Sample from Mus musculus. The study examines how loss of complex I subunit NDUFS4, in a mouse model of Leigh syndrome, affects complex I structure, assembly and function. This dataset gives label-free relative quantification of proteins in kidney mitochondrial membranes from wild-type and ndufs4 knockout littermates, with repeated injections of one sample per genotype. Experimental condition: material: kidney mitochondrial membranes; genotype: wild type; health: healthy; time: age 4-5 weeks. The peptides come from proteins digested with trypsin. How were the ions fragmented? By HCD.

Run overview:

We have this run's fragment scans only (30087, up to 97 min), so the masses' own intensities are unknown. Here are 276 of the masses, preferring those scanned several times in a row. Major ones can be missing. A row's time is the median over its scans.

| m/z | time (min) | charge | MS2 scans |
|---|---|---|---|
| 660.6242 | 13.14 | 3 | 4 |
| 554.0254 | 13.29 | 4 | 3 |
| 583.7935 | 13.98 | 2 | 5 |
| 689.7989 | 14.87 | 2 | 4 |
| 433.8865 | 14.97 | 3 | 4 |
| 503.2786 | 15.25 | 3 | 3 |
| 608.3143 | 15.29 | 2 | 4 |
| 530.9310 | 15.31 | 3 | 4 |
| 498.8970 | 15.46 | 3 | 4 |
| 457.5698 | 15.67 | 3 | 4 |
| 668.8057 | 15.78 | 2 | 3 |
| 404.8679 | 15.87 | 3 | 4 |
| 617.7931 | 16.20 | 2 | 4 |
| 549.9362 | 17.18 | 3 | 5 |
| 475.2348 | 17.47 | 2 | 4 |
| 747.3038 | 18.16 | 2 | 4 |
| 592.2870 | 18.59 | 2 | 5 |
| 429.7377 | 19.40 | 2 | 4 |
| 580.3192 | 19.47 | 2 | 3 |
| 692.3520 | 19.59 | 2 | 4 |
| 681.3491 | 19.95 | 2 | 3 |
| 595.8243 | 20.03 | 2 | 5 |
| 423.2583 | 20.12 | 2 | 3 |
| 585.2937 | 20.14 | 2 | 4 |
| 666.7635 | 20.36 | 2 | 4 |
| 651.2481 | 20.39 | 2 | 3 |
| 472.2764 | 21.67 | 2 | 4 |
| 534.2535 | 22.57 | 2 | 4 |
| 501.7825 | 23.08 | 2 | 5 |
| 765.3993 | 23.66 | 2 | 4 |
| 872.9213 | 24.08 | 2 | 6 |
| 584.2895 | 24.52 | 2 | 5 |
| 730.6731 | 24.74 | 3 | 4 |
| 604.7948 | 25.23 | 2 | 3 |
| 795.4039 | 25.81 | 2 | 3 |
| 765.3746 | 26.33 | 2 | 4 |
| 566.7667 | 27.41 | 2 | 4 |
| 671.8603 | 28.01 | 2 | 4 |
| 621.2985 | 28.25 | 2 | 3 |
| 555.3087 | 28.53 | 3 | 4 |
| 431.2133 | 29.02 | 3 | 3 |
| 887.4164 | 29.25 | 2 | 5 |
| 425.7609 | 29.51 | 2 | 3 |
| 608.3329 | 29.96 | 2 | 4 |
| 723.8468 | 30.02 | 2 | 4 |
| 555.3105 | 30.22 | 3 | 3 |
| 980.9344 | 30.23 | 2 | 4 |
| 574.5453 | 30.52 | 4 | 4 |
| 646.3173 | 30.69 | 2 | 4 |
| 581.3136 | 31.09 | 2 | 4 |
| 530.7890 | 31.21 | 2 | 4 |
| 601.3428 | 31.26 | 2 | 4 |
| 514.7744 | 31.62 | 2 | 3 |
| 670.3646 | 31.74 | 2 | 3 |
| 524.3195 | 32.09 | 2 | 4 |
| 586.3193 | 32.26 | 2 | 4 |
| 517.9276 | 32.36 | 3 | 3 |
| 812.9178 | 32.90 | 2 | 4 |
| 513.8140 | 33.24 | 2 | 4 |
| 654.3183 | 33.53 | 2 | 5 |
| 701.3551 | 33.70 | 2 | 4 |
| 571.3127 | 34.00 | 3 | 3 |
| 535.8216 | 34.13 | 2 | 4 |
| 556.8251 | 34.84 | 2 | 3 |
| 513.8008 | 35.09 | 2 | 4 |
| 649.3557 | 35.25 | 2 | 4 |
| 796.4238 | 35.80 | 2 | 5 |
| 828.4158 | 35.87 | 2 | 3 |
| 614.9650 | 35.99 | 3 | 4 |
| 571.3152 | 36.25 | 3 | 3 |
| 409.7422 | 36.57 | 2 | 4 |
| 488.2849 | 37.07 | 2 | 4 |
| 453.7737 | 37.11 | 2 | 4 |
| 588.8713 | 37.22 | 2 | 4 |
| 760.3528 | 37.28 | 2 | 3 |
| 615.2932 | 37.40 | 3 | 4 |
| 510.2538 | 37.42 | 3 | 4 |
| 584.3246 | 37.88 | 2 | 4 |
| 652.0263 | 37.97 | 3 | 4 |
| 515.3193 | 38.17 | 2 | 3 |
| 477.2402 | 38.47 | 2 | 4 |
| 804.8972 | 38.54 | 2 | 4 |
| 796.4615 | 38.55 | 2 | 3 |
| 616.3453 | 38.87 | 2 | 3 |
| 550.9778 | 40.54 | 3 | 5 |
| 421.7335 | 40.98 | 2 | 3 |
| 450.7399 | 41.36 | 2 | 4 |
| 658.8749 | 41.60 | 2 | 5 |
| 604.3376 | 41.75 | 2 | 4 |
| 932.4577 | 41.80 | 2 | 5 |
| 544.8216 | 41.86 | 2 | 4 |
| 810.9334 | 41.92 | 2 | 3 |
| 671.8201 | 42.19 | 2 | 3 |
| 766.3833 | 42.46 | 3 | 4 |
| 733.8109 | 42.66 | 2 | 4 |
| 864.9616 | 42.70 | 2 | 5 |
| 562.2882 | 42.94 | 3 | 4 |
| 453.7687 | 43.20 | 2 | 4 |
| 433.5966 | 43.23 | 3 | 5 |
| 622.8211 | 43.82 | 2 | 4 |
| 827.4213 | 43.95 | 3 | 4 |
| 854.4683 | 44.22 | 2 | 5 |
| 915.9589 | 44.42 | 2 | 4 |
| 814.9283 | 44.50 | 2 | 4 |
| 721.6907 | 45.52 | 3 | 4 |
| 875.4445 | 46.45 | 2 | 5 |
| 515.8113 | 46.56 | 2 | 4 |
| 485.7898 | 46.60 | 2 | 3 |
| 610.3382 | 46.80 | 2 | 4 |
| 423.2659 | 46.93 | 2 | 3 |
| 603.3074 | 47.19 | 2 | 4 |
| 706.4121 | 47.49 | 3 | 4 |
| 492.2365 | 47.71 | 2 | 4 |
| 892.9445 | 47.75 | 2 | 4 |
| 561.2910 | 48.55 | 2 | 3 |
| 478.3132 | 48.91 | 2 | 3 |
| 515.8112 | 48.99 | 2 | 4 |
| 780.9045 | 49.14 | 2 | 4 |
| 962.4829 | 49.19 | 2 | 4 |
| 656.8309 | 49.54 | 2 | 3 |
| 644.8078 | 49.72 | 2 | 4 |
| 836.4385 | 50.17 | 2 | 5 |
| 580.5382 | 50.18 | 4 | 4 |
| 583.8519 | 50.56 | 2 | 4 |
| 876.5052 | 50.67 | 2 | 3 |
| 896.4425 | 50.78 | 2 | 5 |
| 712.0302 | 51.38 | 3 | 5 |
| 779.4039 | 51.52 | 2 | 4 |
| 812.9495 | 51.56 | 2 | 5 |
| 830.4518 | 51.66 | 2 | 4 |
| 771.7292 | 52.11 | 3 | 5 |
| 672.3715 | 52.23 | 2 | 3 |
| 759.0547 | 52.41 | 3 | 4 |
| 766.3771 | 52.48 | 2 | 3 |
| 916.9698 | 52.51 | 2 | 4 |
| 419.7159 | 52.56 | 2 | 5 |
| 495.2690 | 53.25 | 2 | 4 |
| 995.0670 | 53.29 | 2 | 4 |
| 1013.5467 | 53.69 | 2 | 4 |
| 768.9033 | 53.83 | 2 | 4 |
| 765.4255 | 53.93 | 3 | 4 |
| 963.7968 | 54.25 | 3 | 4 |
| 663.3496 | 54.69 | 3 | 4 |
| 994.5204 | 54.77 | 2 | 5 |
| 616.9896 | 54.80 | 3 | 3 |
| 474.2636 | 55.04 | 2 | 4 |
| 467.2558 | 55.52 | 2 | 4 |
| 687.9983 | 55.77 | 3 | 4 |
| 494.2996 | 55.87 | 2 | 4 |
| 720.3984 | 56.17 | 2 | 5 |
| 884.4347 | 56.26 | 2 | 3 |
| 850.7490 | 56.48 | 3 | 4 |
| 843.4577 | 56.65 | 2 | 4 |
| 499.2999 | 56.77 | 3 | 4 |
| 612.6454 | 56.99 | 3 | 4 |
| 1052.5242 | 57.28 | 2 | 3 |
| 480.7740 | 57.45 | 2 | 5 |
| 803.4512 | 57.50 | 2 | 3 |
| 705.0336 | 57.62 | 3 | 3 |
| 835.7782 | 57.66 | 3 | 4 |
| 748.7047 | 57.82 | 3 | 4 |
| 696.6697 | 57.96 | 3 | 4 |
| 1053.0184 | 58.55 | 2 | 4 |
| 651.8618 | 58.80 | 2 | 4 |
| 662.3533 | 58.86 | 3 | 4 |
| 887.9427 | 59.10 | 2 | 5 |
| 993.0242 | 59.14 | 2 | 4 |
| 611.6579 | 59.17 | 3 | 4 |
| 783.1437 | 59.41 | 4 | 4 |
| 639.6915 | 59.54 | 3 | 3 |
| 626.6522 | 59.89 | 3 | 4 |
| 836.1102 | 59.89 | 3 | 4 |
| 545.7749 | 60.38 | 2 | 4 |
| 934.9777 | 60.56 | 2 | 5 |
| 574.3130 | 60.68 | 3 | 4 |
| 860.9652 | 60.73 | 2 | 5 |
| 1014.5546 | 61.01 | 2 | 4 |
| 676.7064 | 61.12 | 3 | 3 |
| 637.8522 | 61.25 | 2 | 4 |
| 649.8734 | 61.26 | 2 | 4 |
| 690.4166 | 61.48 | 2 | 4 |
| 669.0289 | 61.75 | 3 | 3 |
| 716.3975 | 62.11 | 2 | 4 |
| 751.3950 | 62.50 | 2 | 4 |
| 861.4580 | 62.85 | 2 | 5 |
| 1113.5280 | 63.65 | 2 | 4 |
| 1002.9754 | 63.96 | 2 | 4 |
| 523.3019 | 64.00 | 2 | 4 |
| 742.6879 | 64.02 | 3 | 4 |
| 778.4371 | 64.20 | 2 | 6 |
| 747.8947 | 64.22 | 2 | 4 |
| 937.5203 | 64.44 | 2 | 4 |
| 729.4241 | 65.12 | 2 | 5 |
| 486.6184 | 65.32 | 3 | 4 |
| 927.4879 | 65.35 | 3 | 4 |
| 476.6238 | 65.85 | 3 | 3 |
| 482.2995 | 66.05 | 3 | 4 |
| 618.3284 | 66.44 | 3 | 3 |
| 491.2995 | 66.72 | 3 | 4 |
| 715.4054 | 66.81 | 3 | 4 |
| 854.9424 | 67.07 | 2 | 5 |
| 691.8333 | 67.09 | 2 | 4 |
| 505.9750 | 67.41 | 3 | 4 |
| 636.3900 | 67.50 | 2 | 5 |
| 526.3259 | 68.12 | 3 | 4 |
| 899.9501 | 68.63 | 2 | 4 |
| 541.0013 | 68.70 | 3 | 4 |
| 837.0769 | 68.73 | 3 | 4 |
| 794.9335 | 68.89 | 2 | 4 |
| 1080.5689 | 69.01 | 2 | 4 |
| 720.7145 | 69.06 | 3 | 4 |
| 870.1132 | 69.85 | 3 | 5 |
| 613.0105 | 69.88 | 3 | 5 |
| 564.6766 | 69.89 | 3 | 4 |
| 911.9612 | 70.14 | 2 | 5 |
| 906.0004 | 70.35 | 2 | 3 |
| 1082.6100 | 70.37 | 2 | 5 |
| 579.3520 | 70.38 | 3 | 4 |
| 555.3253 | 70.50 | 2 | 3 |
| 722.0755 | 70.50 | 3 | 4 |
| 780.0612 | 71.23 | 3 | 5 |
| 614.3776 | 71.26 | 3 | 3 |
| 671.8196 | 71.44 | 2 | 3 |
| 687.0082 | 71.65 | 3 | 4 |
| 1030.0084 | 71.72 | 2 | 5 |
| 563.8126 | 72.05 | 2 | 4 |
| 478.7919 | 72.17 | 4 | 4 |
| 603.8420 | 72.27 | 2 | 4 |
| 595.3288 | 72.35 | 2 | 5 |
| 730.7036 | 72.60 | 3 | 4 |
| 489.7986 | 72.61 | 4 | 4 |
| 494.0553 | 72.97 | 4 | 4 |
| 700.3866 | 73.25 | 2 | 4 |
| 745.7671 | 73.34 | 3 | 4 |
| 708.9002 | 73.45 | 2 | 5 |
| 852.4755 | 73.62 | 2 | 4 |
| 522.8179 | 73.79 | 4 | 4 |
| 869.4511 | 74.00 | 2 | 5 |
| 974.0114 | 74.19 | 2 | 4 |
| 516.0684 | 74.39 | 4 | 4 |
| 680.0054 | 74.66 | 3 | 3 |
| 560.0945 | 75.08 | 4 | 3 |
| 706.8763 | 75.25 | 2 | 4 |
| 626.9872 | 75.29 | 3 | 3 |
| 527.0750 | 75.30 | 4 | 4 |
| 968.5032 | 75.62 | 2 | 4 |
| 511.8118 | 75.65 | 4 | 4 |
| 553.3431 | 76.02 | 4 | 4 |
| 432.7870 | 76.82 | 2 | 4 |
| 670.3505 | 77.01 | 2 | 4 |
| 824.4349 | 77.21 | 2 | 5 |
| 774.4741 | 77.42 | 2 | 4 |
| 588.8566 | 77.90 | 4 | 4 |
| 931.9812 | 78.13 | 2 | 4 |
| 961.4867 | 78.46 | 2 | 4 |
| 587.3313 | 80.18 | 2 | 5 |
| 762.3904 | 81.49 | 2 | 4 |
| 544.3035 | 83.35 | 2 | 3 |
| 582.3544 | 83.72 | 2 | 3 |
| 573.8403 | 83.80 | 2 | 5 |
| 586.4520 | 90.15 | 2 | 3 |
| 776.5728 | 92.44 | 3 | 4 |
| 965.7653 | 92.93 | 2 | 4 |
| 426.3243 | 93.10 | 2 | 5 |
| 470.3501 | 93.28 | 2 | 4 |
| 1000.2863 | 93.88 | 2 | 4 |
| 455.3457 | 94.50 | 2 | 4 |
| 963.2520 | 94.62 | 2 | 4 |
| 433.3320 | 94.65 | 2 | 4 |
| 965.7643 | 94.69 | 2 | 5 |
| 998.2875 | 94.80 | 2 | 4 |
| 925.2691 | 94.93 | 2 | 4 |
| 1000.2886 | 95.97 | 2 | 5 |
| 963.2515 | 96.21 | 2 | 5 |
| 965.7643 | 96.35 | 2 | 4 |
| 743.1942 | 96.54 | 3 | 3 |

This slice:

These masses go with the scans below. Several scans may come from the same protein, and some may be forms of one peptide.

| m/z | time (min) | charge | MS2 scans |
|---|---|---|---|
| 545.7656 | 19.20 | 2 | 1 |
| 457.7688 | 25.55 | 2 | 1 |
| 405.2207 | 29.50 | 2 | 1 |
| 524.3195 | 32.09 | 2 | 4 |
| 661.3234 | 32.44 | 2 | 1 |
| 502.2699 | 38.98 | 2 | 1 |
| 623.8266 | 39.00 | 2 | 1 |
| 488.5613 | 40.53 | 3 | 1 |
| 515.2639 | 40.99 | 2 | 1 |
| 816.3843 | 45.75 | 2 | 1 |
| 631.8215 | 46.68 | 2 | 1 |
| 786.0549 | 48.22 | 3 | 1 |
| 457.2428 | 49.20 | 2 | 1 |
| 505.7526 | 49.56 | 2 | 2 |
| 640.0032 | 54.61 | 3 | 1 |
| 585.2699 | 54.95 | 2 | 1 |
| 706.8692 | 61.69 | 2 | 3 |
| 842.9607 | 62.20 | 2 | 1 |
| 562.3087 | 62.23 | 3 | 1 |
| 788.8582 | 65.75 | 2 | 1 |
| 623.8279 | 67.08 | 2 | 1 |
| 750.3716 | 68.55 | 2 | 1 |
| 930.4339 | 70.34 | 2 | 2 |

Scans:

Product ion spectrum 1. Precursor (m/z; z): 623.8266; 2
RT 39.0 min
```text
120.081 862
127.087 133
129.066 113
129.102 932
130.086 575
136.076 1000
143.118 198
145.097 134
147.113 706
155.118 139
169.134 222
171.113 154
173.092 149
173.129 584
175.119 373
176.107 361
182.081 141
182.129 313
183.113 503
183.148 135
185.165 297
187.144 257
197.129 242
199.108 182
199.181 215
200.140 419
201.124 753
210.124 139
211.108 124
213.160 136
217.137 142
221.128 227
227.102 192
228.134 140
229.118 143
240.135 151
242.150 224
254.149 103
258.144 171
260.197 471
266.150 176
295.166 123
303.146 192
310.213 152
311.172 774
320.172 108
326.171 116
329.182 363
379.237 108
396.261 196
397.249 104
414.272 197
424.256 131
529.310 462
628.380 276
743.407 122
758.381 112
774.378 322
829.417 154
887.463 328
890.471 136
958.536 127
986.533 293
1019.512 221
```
Marked peaks:
175.119,y1
529.310,y5
628.380,y6
743.407,y7
890.471,y8
1019.512,y9
228.134,b2
210.124,b2-H2O
211.108,b2-NH3
200.140,a2
329.182,a3
240.135,IGS-H2O internal
258.144,IGS internal
310.213,VPI internal
120.081,immonium F
Proposed peptide: QVEFDVPIGSR
Certainty: probable, 95%

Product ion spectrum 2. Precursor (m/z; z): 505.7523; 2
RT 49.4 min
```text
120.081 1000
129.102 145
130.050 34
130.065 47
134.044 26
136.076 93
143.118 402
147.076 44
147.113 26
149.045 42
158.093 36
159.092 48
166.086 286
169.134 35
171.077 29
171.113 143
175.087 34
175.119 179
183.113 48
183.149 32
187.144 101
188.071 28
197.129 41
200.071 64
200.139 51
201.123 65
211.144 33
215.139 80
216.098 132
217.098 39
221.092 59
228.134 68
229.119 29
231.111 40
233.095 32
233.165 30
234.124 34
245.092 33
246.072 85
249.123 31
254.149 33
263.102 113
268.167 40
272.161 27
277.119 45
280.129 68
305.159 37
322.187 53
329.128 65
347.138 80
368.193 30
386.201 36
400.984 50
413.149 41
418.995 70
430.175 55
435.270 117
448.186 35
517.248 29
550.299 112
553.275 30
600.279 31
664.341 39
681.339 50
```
Marked peaks:
166.086,y1
280.129,y2
171.113,b2
272.161,b3
386.201,b4
517.248,b5
263.102,y2-NH3
254.149,b3-H2O
368.193,b4-H2O
600.279,b6-H2O
143.118,a2
183.113,VT-H2O internal
187.144,TL-CO internal
197.129,TL-H2O internal
200.139,LN-CO internal
201.123,VT internal
215.139,TL internal
216.098,TN internal
228.134,LN internal
233.095,MT internal
329.128,TNM-H2O internal
347.138,TNM internal
448.186,TNMT internal
120.081,immonium F
Proposed peptide: AVTNMTLNF
Certainty: confident, 99%

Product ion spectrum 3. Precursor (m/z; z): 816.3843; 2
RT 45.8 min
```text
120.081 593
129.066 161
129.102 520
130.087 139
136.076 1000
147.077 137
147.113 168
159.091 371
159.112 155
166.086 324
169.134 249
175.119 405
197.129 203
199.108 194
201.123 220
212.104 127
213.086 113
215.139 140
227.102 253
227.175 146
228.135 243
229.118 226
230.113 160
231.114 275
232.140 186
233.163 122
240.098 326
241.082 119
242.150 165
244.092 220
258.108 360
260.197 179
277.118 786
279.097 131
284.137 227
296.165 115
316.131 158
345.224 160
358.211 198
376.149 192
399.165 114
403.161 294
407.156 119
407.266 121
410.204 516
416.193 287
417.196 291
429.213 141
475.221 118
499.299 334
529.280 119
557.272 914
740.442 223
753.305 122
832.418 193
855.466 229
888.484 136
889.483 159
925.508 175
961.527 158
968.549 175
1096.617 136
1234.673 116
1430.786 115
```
Marked peaks:
166.086,y1
358.211,b3
832.418,b7
277.118,y2-H2O
120.081,immonium F
136.076,immonium Y
Proposed peptide: KTQPYDVYDQVEF
Certainty: possible, 40%

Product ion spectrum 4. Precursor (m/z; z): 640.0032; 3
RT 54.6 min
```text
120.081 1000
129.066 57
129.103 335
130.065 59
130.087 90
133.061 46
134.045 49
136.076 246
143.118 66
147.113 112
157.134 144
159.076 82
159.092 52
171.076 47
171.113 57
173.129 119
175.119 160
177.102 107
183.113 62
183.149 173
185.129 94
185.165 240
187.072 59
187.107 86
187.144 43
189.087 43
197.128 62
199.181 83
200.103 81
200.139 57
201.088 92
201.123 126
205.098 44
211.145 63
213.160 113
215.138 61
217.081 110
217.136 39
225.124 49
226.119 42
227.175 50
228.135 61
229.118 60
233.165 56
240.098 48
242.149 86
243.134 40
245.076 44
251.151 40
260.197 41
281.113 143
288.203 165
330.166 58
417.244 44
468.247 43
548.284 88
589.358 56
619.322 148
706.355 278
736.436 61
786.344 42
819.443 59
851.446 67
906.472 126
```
Marked peaks:
175.119,y1
288.203,y2
417.244,y3
548.284,y4
619.322,y5
706.355,y6
819.443,y7
906.472,y8
213.160,b2
185.165,a2
330.166,LSE internal
Proposed peptide: VLSELGVDAQSLSAMEIR
Certainty: confident, 99%

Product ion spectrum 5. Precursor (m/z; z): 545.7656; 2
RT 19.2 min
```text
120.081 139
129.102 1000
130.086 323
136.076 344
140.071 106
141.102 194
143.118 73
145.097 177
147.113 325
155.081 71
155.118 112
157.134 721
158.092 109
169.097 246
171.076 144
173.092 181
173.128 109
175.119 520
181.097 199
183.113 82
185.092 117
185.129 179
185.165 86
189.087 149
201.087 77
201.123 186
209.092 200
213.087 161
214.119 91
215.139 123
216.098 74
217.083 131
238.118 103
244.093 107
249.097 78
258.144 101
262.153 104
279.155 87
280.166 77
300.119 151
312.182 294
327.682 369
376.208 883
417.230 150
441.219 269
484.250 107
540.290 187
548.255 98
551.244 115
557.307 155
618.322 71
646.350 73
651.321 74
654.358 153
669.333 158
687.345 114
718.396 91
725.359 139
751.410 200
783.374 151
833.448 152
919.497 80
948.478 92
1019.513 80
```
Marked peaks:
147.113,y1
669.333,y5
783.374,y6
209.092,b2
129.102,y1-H2O
130.086,y1-NH3
258.144,y2-H2O
651.321,b6-NH3
181.097,a2
280.166,a3
120.081,immonium F
Proposed peptide: [Gln->pyro-Glu]-QPVNFVM[Oxidation]EK
Certainty: likely, 75%

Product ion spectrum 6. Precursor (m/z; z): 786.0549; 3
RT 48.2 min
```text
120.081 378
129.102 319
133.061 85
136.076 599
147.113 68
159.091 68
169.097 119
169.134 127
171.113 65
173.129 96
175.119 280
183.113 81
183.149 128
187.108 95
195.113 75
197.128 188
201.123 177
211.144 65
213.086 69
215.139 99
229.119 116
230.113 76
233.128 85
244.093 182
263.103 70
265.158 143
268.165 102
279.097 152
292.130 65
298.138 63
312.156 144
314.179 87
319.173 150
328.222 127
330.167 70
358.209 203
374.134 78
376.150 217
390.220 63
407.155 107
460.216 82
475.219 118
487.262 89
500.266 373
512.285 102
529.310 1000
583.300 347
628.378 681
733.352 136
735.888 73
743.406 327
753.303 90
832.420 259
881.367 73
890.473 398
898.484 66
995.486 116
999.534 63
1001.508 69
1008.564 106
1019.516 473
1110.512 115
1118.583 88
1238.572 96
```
Relative to scan 1, this peptide measures about 1109.50 Da heavier. Recurring here: scan 1's y1, y5, y6, y7, y8 and y9.
Marked peaks:
175.119,y1
319.173,y3
529.310,y5
265.158,y5 2+
628.378,y6
743.406,y7
890.473,y8
1019.516,y9
1118.583,y10
358.209,b3
733.352,b6
832.420,b7
995.486,b8
1110.512,b9
1238.572,b10
512.285,y5-NH3
1001.508,y9-H2O
169.134,VP-CO internal
171.113,IG internal
183.149,PI-CO internal
197.128,VP internal
201.123,VE-CO internal
211.144,PI internal
229.119,VE internal
230.113,TQ internal
244.093,DQ internal
263.103,FD internal
268.165,PIG internal
279.097,YD internal
312.156,DVP internal
376.150,PYD internal
407.155,YDQ internal
475.219,PYDV internal
120.081,immonium F
136.076,immonium Y
Proposed peptide: KTQPYDVYDQVEFDVPIGSR
Certainty: confident, 99%

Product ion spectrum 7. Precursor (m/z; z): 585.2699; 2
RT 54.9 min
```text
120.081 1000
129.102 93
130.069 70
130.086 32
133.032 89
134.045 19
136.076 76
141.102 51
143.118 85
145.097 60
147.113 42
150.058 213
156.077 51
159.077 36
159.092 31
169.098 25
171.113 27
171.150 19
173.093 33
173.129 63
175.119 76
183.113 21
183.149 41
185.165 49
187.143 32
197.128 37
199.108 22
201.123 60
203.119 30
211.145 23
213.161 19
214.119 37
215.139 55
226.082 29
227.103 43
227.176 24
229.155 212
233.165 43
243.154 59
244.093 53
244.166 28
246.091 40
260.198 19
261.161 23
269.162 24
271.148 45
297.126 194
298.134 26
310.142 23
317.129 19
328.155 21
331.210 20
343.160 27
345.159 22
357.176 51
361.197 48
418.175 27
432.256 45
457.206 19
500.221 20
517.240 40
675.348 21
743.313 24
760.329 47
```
Marked peaks:
150.058,y1
297.126,y2
173.093,b2
418.175,b4
517.240,b5
760.329,b7
500.221,b5-NH3
145.097,a2
214.119,NV internal
226.082,NE-H2O internal
233.165,IF-CO internal
244.093,NE internal
246.091,MN internal
261.161,IF internal
317.129,AMN internal
343.160,VNE internal
345.159,MNV internal
357.176,NEI internal
457.206,NVNE internal
120.081,immonium F
Proposed peptide: TAMNVNEIFM
Certainty: confident, 99%

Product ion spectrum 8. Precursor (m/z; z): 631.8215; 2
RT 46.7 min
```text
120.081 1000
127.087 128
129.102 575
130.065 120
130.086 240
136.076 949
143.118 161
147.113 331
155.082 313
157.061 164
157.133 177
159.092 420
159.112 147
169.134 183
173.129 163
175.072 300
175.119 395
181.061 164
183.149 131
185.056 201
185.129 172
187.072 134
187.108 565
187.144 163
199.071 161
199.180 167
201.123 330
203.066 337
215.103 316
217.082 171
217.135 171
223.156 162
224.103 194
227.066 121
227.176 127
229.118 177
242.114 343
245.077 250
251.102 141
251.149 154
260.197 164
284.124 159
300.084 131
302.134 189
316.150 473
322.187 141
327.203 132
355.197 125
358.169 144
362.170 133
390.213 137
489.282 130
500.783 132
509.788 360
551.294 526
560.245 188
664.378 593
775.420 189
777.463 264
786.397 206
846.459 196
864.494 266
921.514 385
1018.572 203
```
Marked peaks:
175.119,y1
322.187,y2
551.294,y4
664.378,y5
777.463,y6
864.494,y7
921.514,y8
1018.572,y9
509.788,y9 2+
245.077,b2
500.783,y9-H2O 2+
227.066,b2-H2O
217.082,a2
224.103,PGS-H2O internal
242.114,PGS internal
355.197,PGSL internal
120.081,immonium F
Proposed peptide: EDPGSLLTQFR
Certainty: confident, 99%

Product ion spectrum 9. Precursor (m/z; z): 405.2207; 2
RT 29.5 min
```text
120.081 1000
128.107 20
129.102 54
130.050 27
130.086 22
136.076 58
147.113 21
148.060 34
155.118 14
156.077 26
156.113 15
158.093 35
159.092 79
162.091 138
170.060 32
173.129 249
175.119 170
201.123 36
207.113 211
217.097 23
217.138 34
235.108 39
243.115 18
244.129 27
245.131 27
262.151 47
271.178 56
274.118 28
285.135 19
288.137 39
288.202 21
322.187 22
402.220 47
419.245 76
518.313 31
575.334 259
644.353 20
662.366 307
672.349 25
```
Marked peaks:
175.119,y1
288.202,y2
419.245,y3
518.313,y4
575.334,y5
662.366,y6
235.108,b2
158.093,y1-NH3
271.178,y2-NH3
402.220,y3-NH3
644.353,y6-H2O
217.097,b2-H2O
274.118,b3-H2O
207.113,a2
217.138,ML-CO internal
244.129,SGV internal
245.131,ML internal
288.137,GVM internal
120.081,immonium F
Proposed peptide: FSGVMLR
Certainty: confident, 99%

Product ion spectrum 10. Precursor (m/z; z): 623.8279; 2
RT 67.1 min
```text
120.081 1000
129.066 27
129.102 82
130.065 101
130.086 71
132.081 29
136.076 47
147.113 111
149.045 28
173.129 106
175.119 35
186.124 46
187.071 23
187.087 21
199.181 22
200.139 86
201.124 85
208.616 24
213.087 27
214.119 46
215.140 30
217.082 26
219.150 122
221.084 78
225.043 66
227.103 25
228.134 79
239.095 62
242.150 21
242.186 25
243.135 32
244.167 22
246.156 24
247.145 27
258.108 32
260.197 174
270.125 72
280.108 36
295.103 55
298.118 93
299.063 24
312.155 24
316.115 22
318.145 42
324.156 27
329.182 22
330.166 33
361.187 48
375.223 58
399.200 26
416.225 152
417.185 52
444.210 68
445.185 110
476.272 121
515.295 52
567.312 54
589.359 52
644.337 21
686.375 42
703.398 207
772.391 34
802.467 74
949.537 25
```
Marked peaks:
147.113,y1
260.197,y2
375.223,y3
476.272,y4
589.359,y5
703.398,y6
802.467,y7
949.537,y8
298.118,b2
445.185,b3
129.102,y1-H2O
130.086,y1-NH3
242.186,y2-H2O
686.375,y6-NH3
280.108,b2-H2O
270.125,a2
186.124,VN-CO internal
200.139,NI-CO internal
214.119,VN internal
215.140,IT internal
217.082,TD internal
219.150,FV-CO internal
228.134,NI internal
247.145,FV internal
312.155,ITD-H2O internal
329.182,NIT internal
330.166,ITD internal
361.187,FVN internal
444.210,NITD internal
120.081,immonium F
Proposed peptide: [Gln->pyro-Glu]-QWFVNITDIK
Certainty: confident, 99%

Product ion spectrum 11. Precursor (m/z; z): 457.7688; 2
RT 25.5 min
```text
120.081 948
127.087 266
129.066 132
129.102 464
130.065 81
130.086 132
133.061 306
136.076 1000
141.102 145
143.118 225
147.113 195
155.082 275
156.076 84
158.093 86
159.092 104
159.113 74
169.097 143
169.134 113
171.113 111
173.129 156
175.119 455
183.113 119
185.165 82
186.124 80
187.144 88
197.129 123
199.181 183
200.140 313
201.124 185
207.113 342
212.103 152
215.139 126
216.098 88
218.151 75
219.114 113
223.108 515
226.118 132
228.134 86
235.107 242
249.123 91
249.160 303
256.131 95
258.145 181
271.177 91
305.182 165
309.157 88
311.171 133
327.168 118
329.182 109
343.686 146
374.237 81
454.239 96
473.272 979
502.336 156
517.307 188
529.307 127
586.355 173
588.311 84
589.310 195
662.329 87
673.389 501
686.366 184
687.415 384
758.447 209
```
Marked peaks:
147.113,y1
218.151,y2
305.182,y3
473.272,y5
586.355,y6
673.389,y7
129.066,b2
329.182,b4
129.102,y1-H2O
130.086,y1-NH3
200.140,y2-H2O
201.124,y2-NH3
228.134,y5-H2O 2+
311.171,b4-H2O
256.131,PAS internal
258.145,GIS internal
327.168,PASA internal
Proposed peptide: AGISLPASAK
Certainty: confident, 99%

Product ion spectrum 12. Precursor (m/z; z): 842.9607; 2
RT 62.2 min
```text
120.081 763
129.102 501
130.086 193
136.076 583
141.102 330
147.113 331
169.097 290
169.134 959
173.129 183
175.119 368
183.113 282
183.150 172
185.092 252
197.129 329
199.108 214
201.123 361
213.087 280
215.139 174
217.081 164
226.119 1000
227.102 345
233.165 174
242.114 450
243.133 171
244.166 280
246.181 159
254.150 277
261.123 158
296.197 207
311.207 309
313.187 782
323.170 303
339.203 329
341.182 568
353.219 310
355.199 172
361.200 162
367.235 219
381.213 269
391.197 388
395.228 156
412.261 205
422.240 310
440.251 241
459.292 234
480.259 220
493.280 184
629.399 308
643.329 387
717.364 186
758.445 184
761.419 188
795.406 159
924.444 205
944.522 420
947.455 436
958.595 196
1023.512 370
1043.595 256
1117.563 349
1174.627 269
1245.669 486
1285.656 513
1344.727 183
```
Marked peaks:
147.113,y1
246.181,y2
459.292,y4
629.399,y6
758.445,y7
944.522,y8
1043.595,y9
1174.627,y10
1245.669,y11
1344.727,y12
242.114,b3
341.182,b4
440.251,b5
129.102,y1-H2O
130.086,y1-NH3
323.170,b4-H2O
422.240,b5-H2O
493.280,b6-H2O
313.187,a4
254.150,GPV internal
296.197,PVV internal
353.219,GPVV internal
367.235,PVVA internal
Proposed peptide: SGPVVAMVWEGLNVVK
Certainty: confident, 99%

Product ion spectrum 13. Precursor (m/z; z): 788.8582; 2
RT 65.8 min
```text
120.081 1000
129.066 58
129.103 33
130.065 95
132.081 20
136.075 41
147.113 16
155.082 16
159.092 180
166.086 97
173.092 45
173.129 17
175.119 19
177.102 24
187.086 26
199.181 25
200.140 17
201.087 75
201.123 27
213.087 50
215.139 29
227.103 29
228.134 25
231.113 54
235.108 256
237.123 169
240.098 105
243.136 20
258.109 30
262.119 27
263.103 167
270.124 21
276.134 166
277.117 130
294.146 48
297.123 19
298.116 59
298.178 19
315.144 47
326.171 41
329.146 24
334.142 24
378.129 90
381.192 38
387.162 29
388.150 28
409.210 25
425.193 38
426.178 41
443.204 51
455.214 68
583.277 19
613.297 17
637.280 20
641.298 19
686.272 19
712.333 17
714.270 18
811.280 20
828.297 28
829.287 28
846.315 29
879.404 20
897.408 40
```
Marked peaks:
166.086,y1
294.146,y2
315.144,b2
443.204,b3
897.408,b7
276.134,y2-H2O
277.117,y2-NH3
298.116,b2-NH3
425.193,b3-H2O
426.178,b3-NH3
637.280,b5-H2O
879.404,b7-H2O
173.092,AE-CO internal
201.087,AE internal
213.087,PD internal
215.139,IE-CO internal
240.098,EQ-H2O internal
243.136,IE internal
258.109,EQ internal
326.171,PDI internal
329.146,AEQ internal
455.214,PDIE internal
712.333,PDIEWA internal
120.081,immonium F
159.092,immonium W
Proposed peptide: QWQPDIEWAEQF
Certainty: likely, 80%

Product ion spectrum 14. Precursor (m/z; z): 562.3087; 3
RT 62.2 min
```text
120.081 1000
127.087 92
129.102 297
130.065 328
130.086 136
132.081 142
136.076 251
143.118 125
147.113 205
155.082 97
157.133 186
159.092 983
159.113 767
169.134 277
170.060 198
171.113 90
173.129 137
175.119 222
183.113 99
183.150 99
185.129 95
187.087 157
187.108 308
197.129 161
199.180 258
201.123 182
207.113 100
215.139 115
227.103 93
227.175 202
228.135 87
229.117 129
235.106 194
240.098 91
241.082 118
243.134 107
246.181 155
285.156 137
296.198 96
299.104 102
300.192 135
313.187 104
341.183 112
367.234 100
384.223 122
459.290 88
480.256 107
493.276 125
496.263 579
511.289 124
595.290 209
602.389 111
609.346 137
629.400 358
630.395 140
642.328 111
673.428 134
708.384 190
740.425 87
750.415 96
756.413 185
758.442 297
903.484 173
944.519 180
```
Same neutral mass as scan 12, in a different charge state and at about the same time. Recurring here: that scan's b4, y1, y2, y4, y6, y7 and y8.
Marked peaks:
147.113,y1
246.181,y2
173.129,y3 2+
459.290,y4
629.400,y6
758.442,y7
944.519,y8
341.183,b4
511.289,b6
642.328,b7
129.102,y1-H2O
130.086,y1-NH3
740.425,y7-H2O
493.276,b6-H2O
313.187,a4
285.156,GLN internal
296.198,PVV internal
367.234,PVVA internal
384.223,GLNV internal
159.092,immonium W
Proposed peptide: SGPVVAMVWEGLNVVK
Certainty: confident, 99%

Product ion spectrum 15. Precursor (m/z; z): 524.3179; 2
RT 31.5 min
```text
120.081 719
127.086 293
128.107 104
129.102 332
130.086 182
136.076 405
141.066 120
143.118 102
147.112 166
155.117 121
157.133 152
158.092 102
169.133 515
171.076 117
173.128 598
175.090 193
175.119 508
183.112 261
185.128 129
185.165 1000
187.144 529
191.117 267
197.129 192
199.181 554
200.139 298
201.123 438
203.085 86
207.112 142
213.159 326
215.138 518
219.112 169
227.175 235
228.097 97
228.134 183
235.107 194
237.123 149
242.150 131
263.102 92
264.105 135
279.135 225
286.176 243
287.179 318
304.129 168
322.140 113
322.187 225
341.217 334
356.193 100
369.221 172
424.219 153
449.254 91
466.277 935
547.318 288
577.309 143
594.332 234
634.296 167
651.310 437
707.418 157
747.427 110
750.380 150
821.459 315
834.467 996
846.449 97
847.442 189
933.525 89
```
Marked peaks:
175.119,y1
369.221,y3
466.277,y4
594.332,y5
707.418,y6
821.459,y7
227.175,b2
341.217,b3
158.092,y1-NH3
449.254,y4-NH3
577.309,y5-NH3
199.181,a2
356.193,NIQ internal
Proposed peptide: LLNIQPPPR
Certainty: confident, 99%

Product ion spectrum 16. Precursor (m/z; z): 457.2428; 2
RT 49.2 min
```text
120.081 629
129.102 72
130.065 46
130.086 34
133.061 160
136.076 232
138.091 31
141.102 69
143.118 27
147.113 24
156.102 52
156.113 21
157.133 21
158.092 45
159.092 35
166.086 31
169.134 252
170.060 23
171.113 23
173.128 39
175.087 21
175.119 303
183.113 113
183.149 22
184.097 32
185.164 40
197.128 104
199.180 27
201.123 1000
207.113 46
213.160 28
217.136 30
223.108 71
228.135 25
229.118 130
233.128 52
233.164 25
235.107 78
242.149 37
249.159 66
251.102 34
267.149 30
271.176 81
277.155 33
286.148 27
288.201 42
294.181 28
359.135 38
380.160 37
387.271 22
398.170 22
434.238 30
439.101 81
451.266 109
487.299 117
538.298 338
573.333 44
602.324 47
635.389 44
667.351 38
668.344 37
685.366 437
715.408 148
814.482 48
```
Marked peaks:
175.119,y1
288.201,y2
451.266,y3
538.298,y4
685.366,y5
229.118,b2
158.092,y1-NH3
271.176,y2-NH3
434.238,y3-NH3
667.351,y5-H2O
668.344,y5-NH3
201.123,a2
207.113,FS-CO internal
223.108,SY-CO internal
235.107,FS internal
249.159,YI-CO internal
251.102,SY internal
277.155,YI internal
380.160,FSY-H2O internal
398.170,FSY internal
120.081,immonium F
136.076,immonium Y
Proposed peptide: DLFSYIR
Certainty: confident, 99%

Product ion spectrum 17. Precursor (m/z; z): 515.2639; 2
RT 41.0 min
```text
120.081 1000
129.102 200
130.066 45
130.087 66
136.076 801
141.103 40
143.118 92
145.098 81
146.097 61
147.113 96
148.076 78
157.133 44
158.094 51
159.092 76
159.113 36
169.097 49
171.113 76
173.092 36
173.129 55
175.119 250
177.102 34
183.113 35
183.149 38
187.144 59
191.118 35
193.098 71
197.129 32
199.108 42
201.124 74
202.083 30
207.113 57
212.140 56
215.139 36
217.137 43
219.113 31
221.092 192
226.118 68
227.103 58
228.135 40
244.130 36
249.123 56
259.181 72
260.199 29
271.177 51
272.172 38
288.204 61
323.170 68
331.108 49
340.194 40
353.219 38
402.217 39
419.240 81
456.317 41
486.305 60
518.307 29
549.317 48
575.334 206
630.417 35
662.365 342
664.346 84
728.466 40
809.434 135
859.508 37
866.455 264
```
Against scan 9, this peptide measures about 220.09 Da heavier. Shared peaks include scan 9's y1, y2, y3, y4, y5 and y6.
Marked peaks:
175.119,y1
288.204,y2
419.240,y3
518.307,y4
575.334,y5
662.365,y6
809.434,y7
866.455,y8
221.092,b2
158.094,y1-NH3
271.177,y2-NH3
402.217,y3-NH3
323.170,y6-NH3 2+
193.098,a2
226.118,SGV-H2O internal
244.130,SGV internal
120.081,immonium F
136.076,immonium Y
Proposed peptide: YGFSGVMLR
Certainty: confident, 99%

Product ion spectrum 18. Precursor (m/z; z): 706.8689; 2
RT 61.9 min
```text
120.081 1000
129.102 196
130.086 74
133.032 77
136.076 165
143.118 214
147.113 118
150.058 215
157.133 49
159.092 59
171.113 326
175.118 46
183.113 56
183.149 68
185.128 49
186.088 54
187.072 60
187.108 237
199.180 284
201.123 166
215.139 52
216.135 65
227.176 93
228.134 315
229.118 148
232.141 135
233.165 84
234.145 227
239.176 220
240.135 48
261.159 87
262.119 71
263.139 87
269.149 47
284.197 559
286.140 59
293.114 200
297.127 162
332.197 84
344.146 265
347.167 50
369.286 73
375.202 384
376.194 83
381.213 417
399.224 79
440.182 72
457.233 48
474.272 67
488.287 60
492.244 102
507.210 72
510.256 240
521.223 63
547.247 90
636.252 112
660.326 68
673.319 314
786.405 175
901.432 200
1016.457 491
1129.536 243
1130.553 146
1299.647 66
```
Marked peaks:
147.113,y1
234.145,y2
381.213,y3
510.256,y4
673.319,y5
786.405,y6
901.432,y7
1016.457,y8
1129.536,y9
1299.647,y11
171.113,b2
284.197,b3
129.102,y1-H2O
130.086,y1-NH3
216.135,y2-H2O
492.244,y4-H2O
143.118,a2
199.180,LL-CO internal
201.123,LD-CO internal
227.176,LL internal
229.118,LD internal
293.114,YE internal
344.146,LDD internal
399.224,GLLD internal
440.182,YEF internal
507.210,DDIY internal
521.223,DIYE internal
120.081,immonium F
136.076,immonium Y
Proposed peptide: LGLLDDIYEFSK
Certainty: confident, 99%

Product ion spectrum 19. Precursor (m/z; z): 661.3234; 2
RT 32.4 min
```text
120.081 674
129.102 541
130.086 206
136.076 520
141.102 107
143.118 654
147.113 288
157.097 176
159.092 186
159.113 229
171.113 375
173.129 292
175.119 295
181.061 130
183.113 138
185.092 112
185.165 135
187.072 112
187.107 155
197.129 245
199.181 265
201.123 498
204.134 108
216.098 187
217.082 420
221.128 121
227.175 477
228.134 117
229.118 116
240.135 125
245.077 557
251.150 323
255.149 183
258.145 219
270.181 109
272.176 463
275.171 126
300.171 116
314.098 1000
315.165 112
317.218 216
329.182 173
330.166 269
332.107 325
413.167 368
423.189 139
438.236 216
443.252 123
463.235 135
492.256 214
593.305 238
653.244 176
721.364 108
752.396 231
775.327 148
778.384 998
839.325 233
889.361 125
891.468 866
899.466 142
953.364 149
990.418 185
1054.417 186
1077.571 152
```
Marked peaks:
175.119,y1
492.256,y4
593.305,y5
721.364,y6
778.384,y7
891.468,y8
1077.571,y10
245.077,b2
332.107,b3
314.098,b3-H2O
413.167,b4-H2O
217.082,a2
270.181,VLG internal
136.076,immonium Y
Proposed peptide: DESVLGQTGPYR
Certainty: confident, 99%

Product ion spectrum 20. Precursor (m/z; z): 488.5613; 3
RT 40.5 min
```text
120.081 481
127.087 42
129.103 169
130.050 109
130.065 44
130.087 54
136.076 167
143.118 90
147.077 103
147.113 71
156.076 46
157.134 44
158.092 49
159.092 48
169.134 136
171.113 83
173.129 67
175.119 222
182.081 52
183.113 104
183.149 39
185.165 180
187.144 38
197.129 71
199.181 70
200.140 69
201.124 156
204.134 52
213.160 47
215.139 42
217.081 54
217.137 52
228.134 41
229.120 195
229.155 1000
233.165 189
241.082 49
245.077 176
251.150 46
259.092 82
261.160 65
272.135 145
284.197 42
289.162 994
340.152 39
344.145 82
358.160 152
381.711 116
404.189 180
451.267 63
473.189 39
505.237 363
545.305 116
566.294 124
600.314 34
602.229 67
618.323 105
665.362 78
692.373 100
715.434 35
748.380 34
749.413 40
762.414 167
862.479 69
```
Marked peaks:
175.119,y1
289.162,y2
404.189,y3
505.237,y4
618.323,y5
229.120,b2
358.160,b3
158.092,y1-NH3
272.135,y2-NH3
600.314,y5-H2O
340.152,b3-H2O
201.124,a2
344.145,DEV internal
473.189,DEVE internal
Proposed peptide: IDEVEEMLTN[Deamidated]NR
Certainty: confident, 99%

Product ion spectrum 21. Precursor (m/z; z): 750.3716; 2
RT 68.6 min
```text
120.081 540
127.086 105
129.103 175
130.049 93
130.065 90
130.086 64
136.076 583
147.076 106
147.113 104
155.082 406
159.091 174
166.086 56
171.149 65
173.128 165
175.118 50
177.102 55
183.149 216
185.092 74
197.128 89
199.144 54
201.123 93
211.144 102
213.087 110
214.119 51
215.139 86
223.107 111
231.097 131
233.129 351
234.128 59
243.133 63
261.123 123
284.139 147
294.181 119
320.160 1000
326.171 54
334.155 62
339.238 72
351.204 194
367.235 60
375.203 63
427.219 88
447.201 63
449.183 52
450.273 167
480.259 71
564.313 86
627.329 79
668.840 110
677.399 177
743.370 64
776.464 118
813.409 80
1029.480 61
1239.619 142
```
Marked peaks:
147.113,y1
294.181,y2
480.259,y3
627.329,y4
813.409,y5
1029.480,y7
1239.619,y9
668.840,y10 2+
261.123,b2
129.103,y1-H2O
130.086,y1-NH3
233.129,a2
427.219,PITD internal
449.183,DWF internal
120.081,immonium F
136.076,immonium Y
159.091,immonium W
Proposed peptide: YPPITDWFWFK
Certainty: confident, 99%

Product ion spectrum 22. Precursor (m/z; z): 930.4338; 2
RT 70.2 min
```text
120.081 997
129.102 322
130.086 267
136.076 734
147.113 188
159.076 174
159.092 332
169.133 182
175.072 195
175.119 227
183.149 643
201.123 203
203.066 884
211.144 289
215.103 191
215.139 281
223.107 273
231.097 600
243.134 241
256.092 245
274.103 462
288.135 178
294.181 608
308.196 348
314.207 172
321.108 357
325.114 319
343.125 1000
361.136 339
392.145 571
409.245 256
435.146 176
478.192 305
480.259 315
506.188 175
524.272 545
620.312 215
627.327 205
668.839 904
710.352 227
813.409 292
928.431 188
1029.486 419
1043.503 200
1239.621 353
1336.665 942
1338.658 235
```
Compared with scan 21, the neutral mass is about 360.12 Da heavier. Recurring here: scan 21's y1, y2, y3, y4, y5, y7, y9 and y10 2+.
Marked peaks:
147.113,y1
294.181,y2
480.259,y3
627.327,y4
813.409,y5
928.431,y6
1029.486,y7
1239.621,y9
620.312,y9 2+
1336.665,y10
668.839,y10 2+
203.066,b2
274.103,b3
361.136,b4
129.102,y1-H2O
130.086,y1-NH3
256.092,b3-H2O
343.125,b4-H2O
506.188,b5-H2O
175.072,a2
159.076,AS internal
183.149,PI-CO internal
211.144,PI internal
215.139,IT internal
308.196,PPI internal
409.245,PPIT internal
524.272,PPITD internal
710.352,PPITDW internal
120.081,immonium F
136.076,immonium Y
159.092,immonium W
Proposed peptide: SDASYPPITDWFWFK
Certainty: confident, 99%

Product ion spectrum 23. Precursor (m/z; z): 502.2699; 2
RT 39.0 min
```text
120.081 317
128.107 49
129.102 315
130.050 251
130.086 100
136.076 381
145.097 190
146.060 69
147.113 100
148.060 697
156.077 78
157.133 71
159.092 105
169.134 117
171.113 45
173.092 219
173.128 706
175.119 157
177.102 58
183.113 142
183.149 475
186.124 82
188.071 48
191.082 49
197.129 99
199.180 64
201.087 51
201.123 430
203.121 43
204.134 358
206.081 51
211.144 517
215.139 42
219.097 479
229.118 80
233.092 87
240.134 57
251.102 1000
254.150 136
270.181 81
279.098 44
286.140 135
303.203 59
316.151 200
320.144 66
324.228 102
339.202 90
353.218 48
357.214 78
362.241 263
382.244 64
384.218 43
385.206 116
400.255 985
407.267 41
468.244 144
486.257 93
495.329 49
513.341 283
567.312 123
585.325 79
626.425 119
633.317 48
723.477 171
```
Marked peaks:
148.060,y1
219.097,y2
320.144,y3
201.123,b2
316.151,b3
486.257,b5
585.325,b6
130.050,y1-H2O
201.087,y2-H2O
183.113,b2-H2O
468.244,b5-H2O
567.312,b6-H2O
173.128,a2
270.181,IGV internal
286.140,DIG internal
357.214,GVVT internal
385.206,VDIG internal
Proposed peptide: TVDIGVVTAE
Certainty: confident, 99%

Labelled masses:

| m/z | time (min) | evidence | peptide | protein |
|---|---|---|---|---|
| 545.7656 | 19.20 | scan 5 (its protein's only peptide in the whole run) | [Gln->pyro-Glu]-QPVNFVM[Oxidation]EK (uncertain) | Rskr, if the peptide is right (rests on one peptide) |
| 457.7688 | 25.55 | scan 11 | AGISLPASAK | Slc3a2 |
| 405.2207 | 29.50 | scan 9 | FSGVMLR | Ndufs2 |
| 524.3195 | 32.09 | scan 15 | LLNIQPPPR | Ndufs2 |
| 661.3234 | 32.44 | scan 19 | DESVLGQTGPYR | Timm44 |
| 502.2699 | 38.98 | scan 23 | TVDIGVVTAE | Ndufs2 |
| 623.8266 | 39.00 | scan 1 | QVEFDVPIGSR | Ndufs2 |
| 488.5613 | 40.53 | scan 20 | IDEVEEMLTN[Deamidated]NR | Ndufs2 |
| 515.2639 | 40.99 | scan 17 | YGFSGVMLR | Ndufs2 |
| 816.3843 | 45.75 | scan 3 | KTQPYDVYDQVEF (only a guess) | Ndufs2, if the peptide is right |
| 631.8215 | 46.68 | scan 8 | EDPGSLLTQFR | Slc3a2 |
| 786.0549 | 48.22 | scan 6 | KTQPYDVYDQVEFDVPIGSR | Ndufs2 |
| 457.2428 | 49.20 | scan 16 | DLFSYIR | Slc3a2 |
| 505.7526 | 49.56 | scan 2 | AVTNMTLNF | Ndufs2 |
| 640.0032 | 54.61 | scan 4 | VLSELGVDAQSLSAMEIR | Iars2 |
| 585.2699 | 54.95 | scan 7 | TAMNVNEIFM | Rab5c |
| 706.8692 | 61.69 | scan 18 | LGLLDDIYEFSK | Ndufs2 |
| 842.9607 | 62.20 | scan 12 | SGPVVAMVWEGLNVVK | Nme2 (or a close relative) |
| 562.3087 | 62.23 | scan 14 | SGPVVAMVWEGLNVVK | Nme2 (or a close relative) |
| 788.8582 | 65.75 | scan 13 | QWQPDIEWAEQF (uncertain) | Ndufs2, if the peptide is right |
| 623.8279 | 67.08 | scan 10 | [Gln->pyro-Glu]-QWFVNITDIK | Iars2 |
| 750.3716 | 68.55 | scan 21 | YPPITDWFWFK | Bsg |
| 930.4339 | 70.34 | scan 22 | SDASYPPITDWFWFK | Bsg |

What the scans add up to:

- Scans 1, 2, 6, 9, 15, 17, 18, 20 and 23: 9 peptides of NADH dehydrogenase [ubiquinone] iron-sulfur protein 2, mitochondrial (Ndufs2, Q91WD5). These scans cover residues 76-84, 158-166, 238-249, 255-266, 272-281, 286-294 and 304-323 of its 463 residues. Scans 3 and 13 may belong here too.
- Scans 4 and 10: 2 peptides of Isoleucine--tRNA ligase, mitochondrial (Iars2, Q8BIJ6). These scans cover residues 164-181 and 480-489 of its 1012 residues.
- Scans 8, 11 and 16: 3 peptides of Amino acid transporter heavy chain SLC3A2 (Slc3a2, P10852). These scans cover residues 407-417, 442-448 and 478-487 of its 526 residues.
- Scans 21 and 22: 2 peptides of Basigin (Bsg, P18572). These scans cover residues 244-258 of its 389 residues.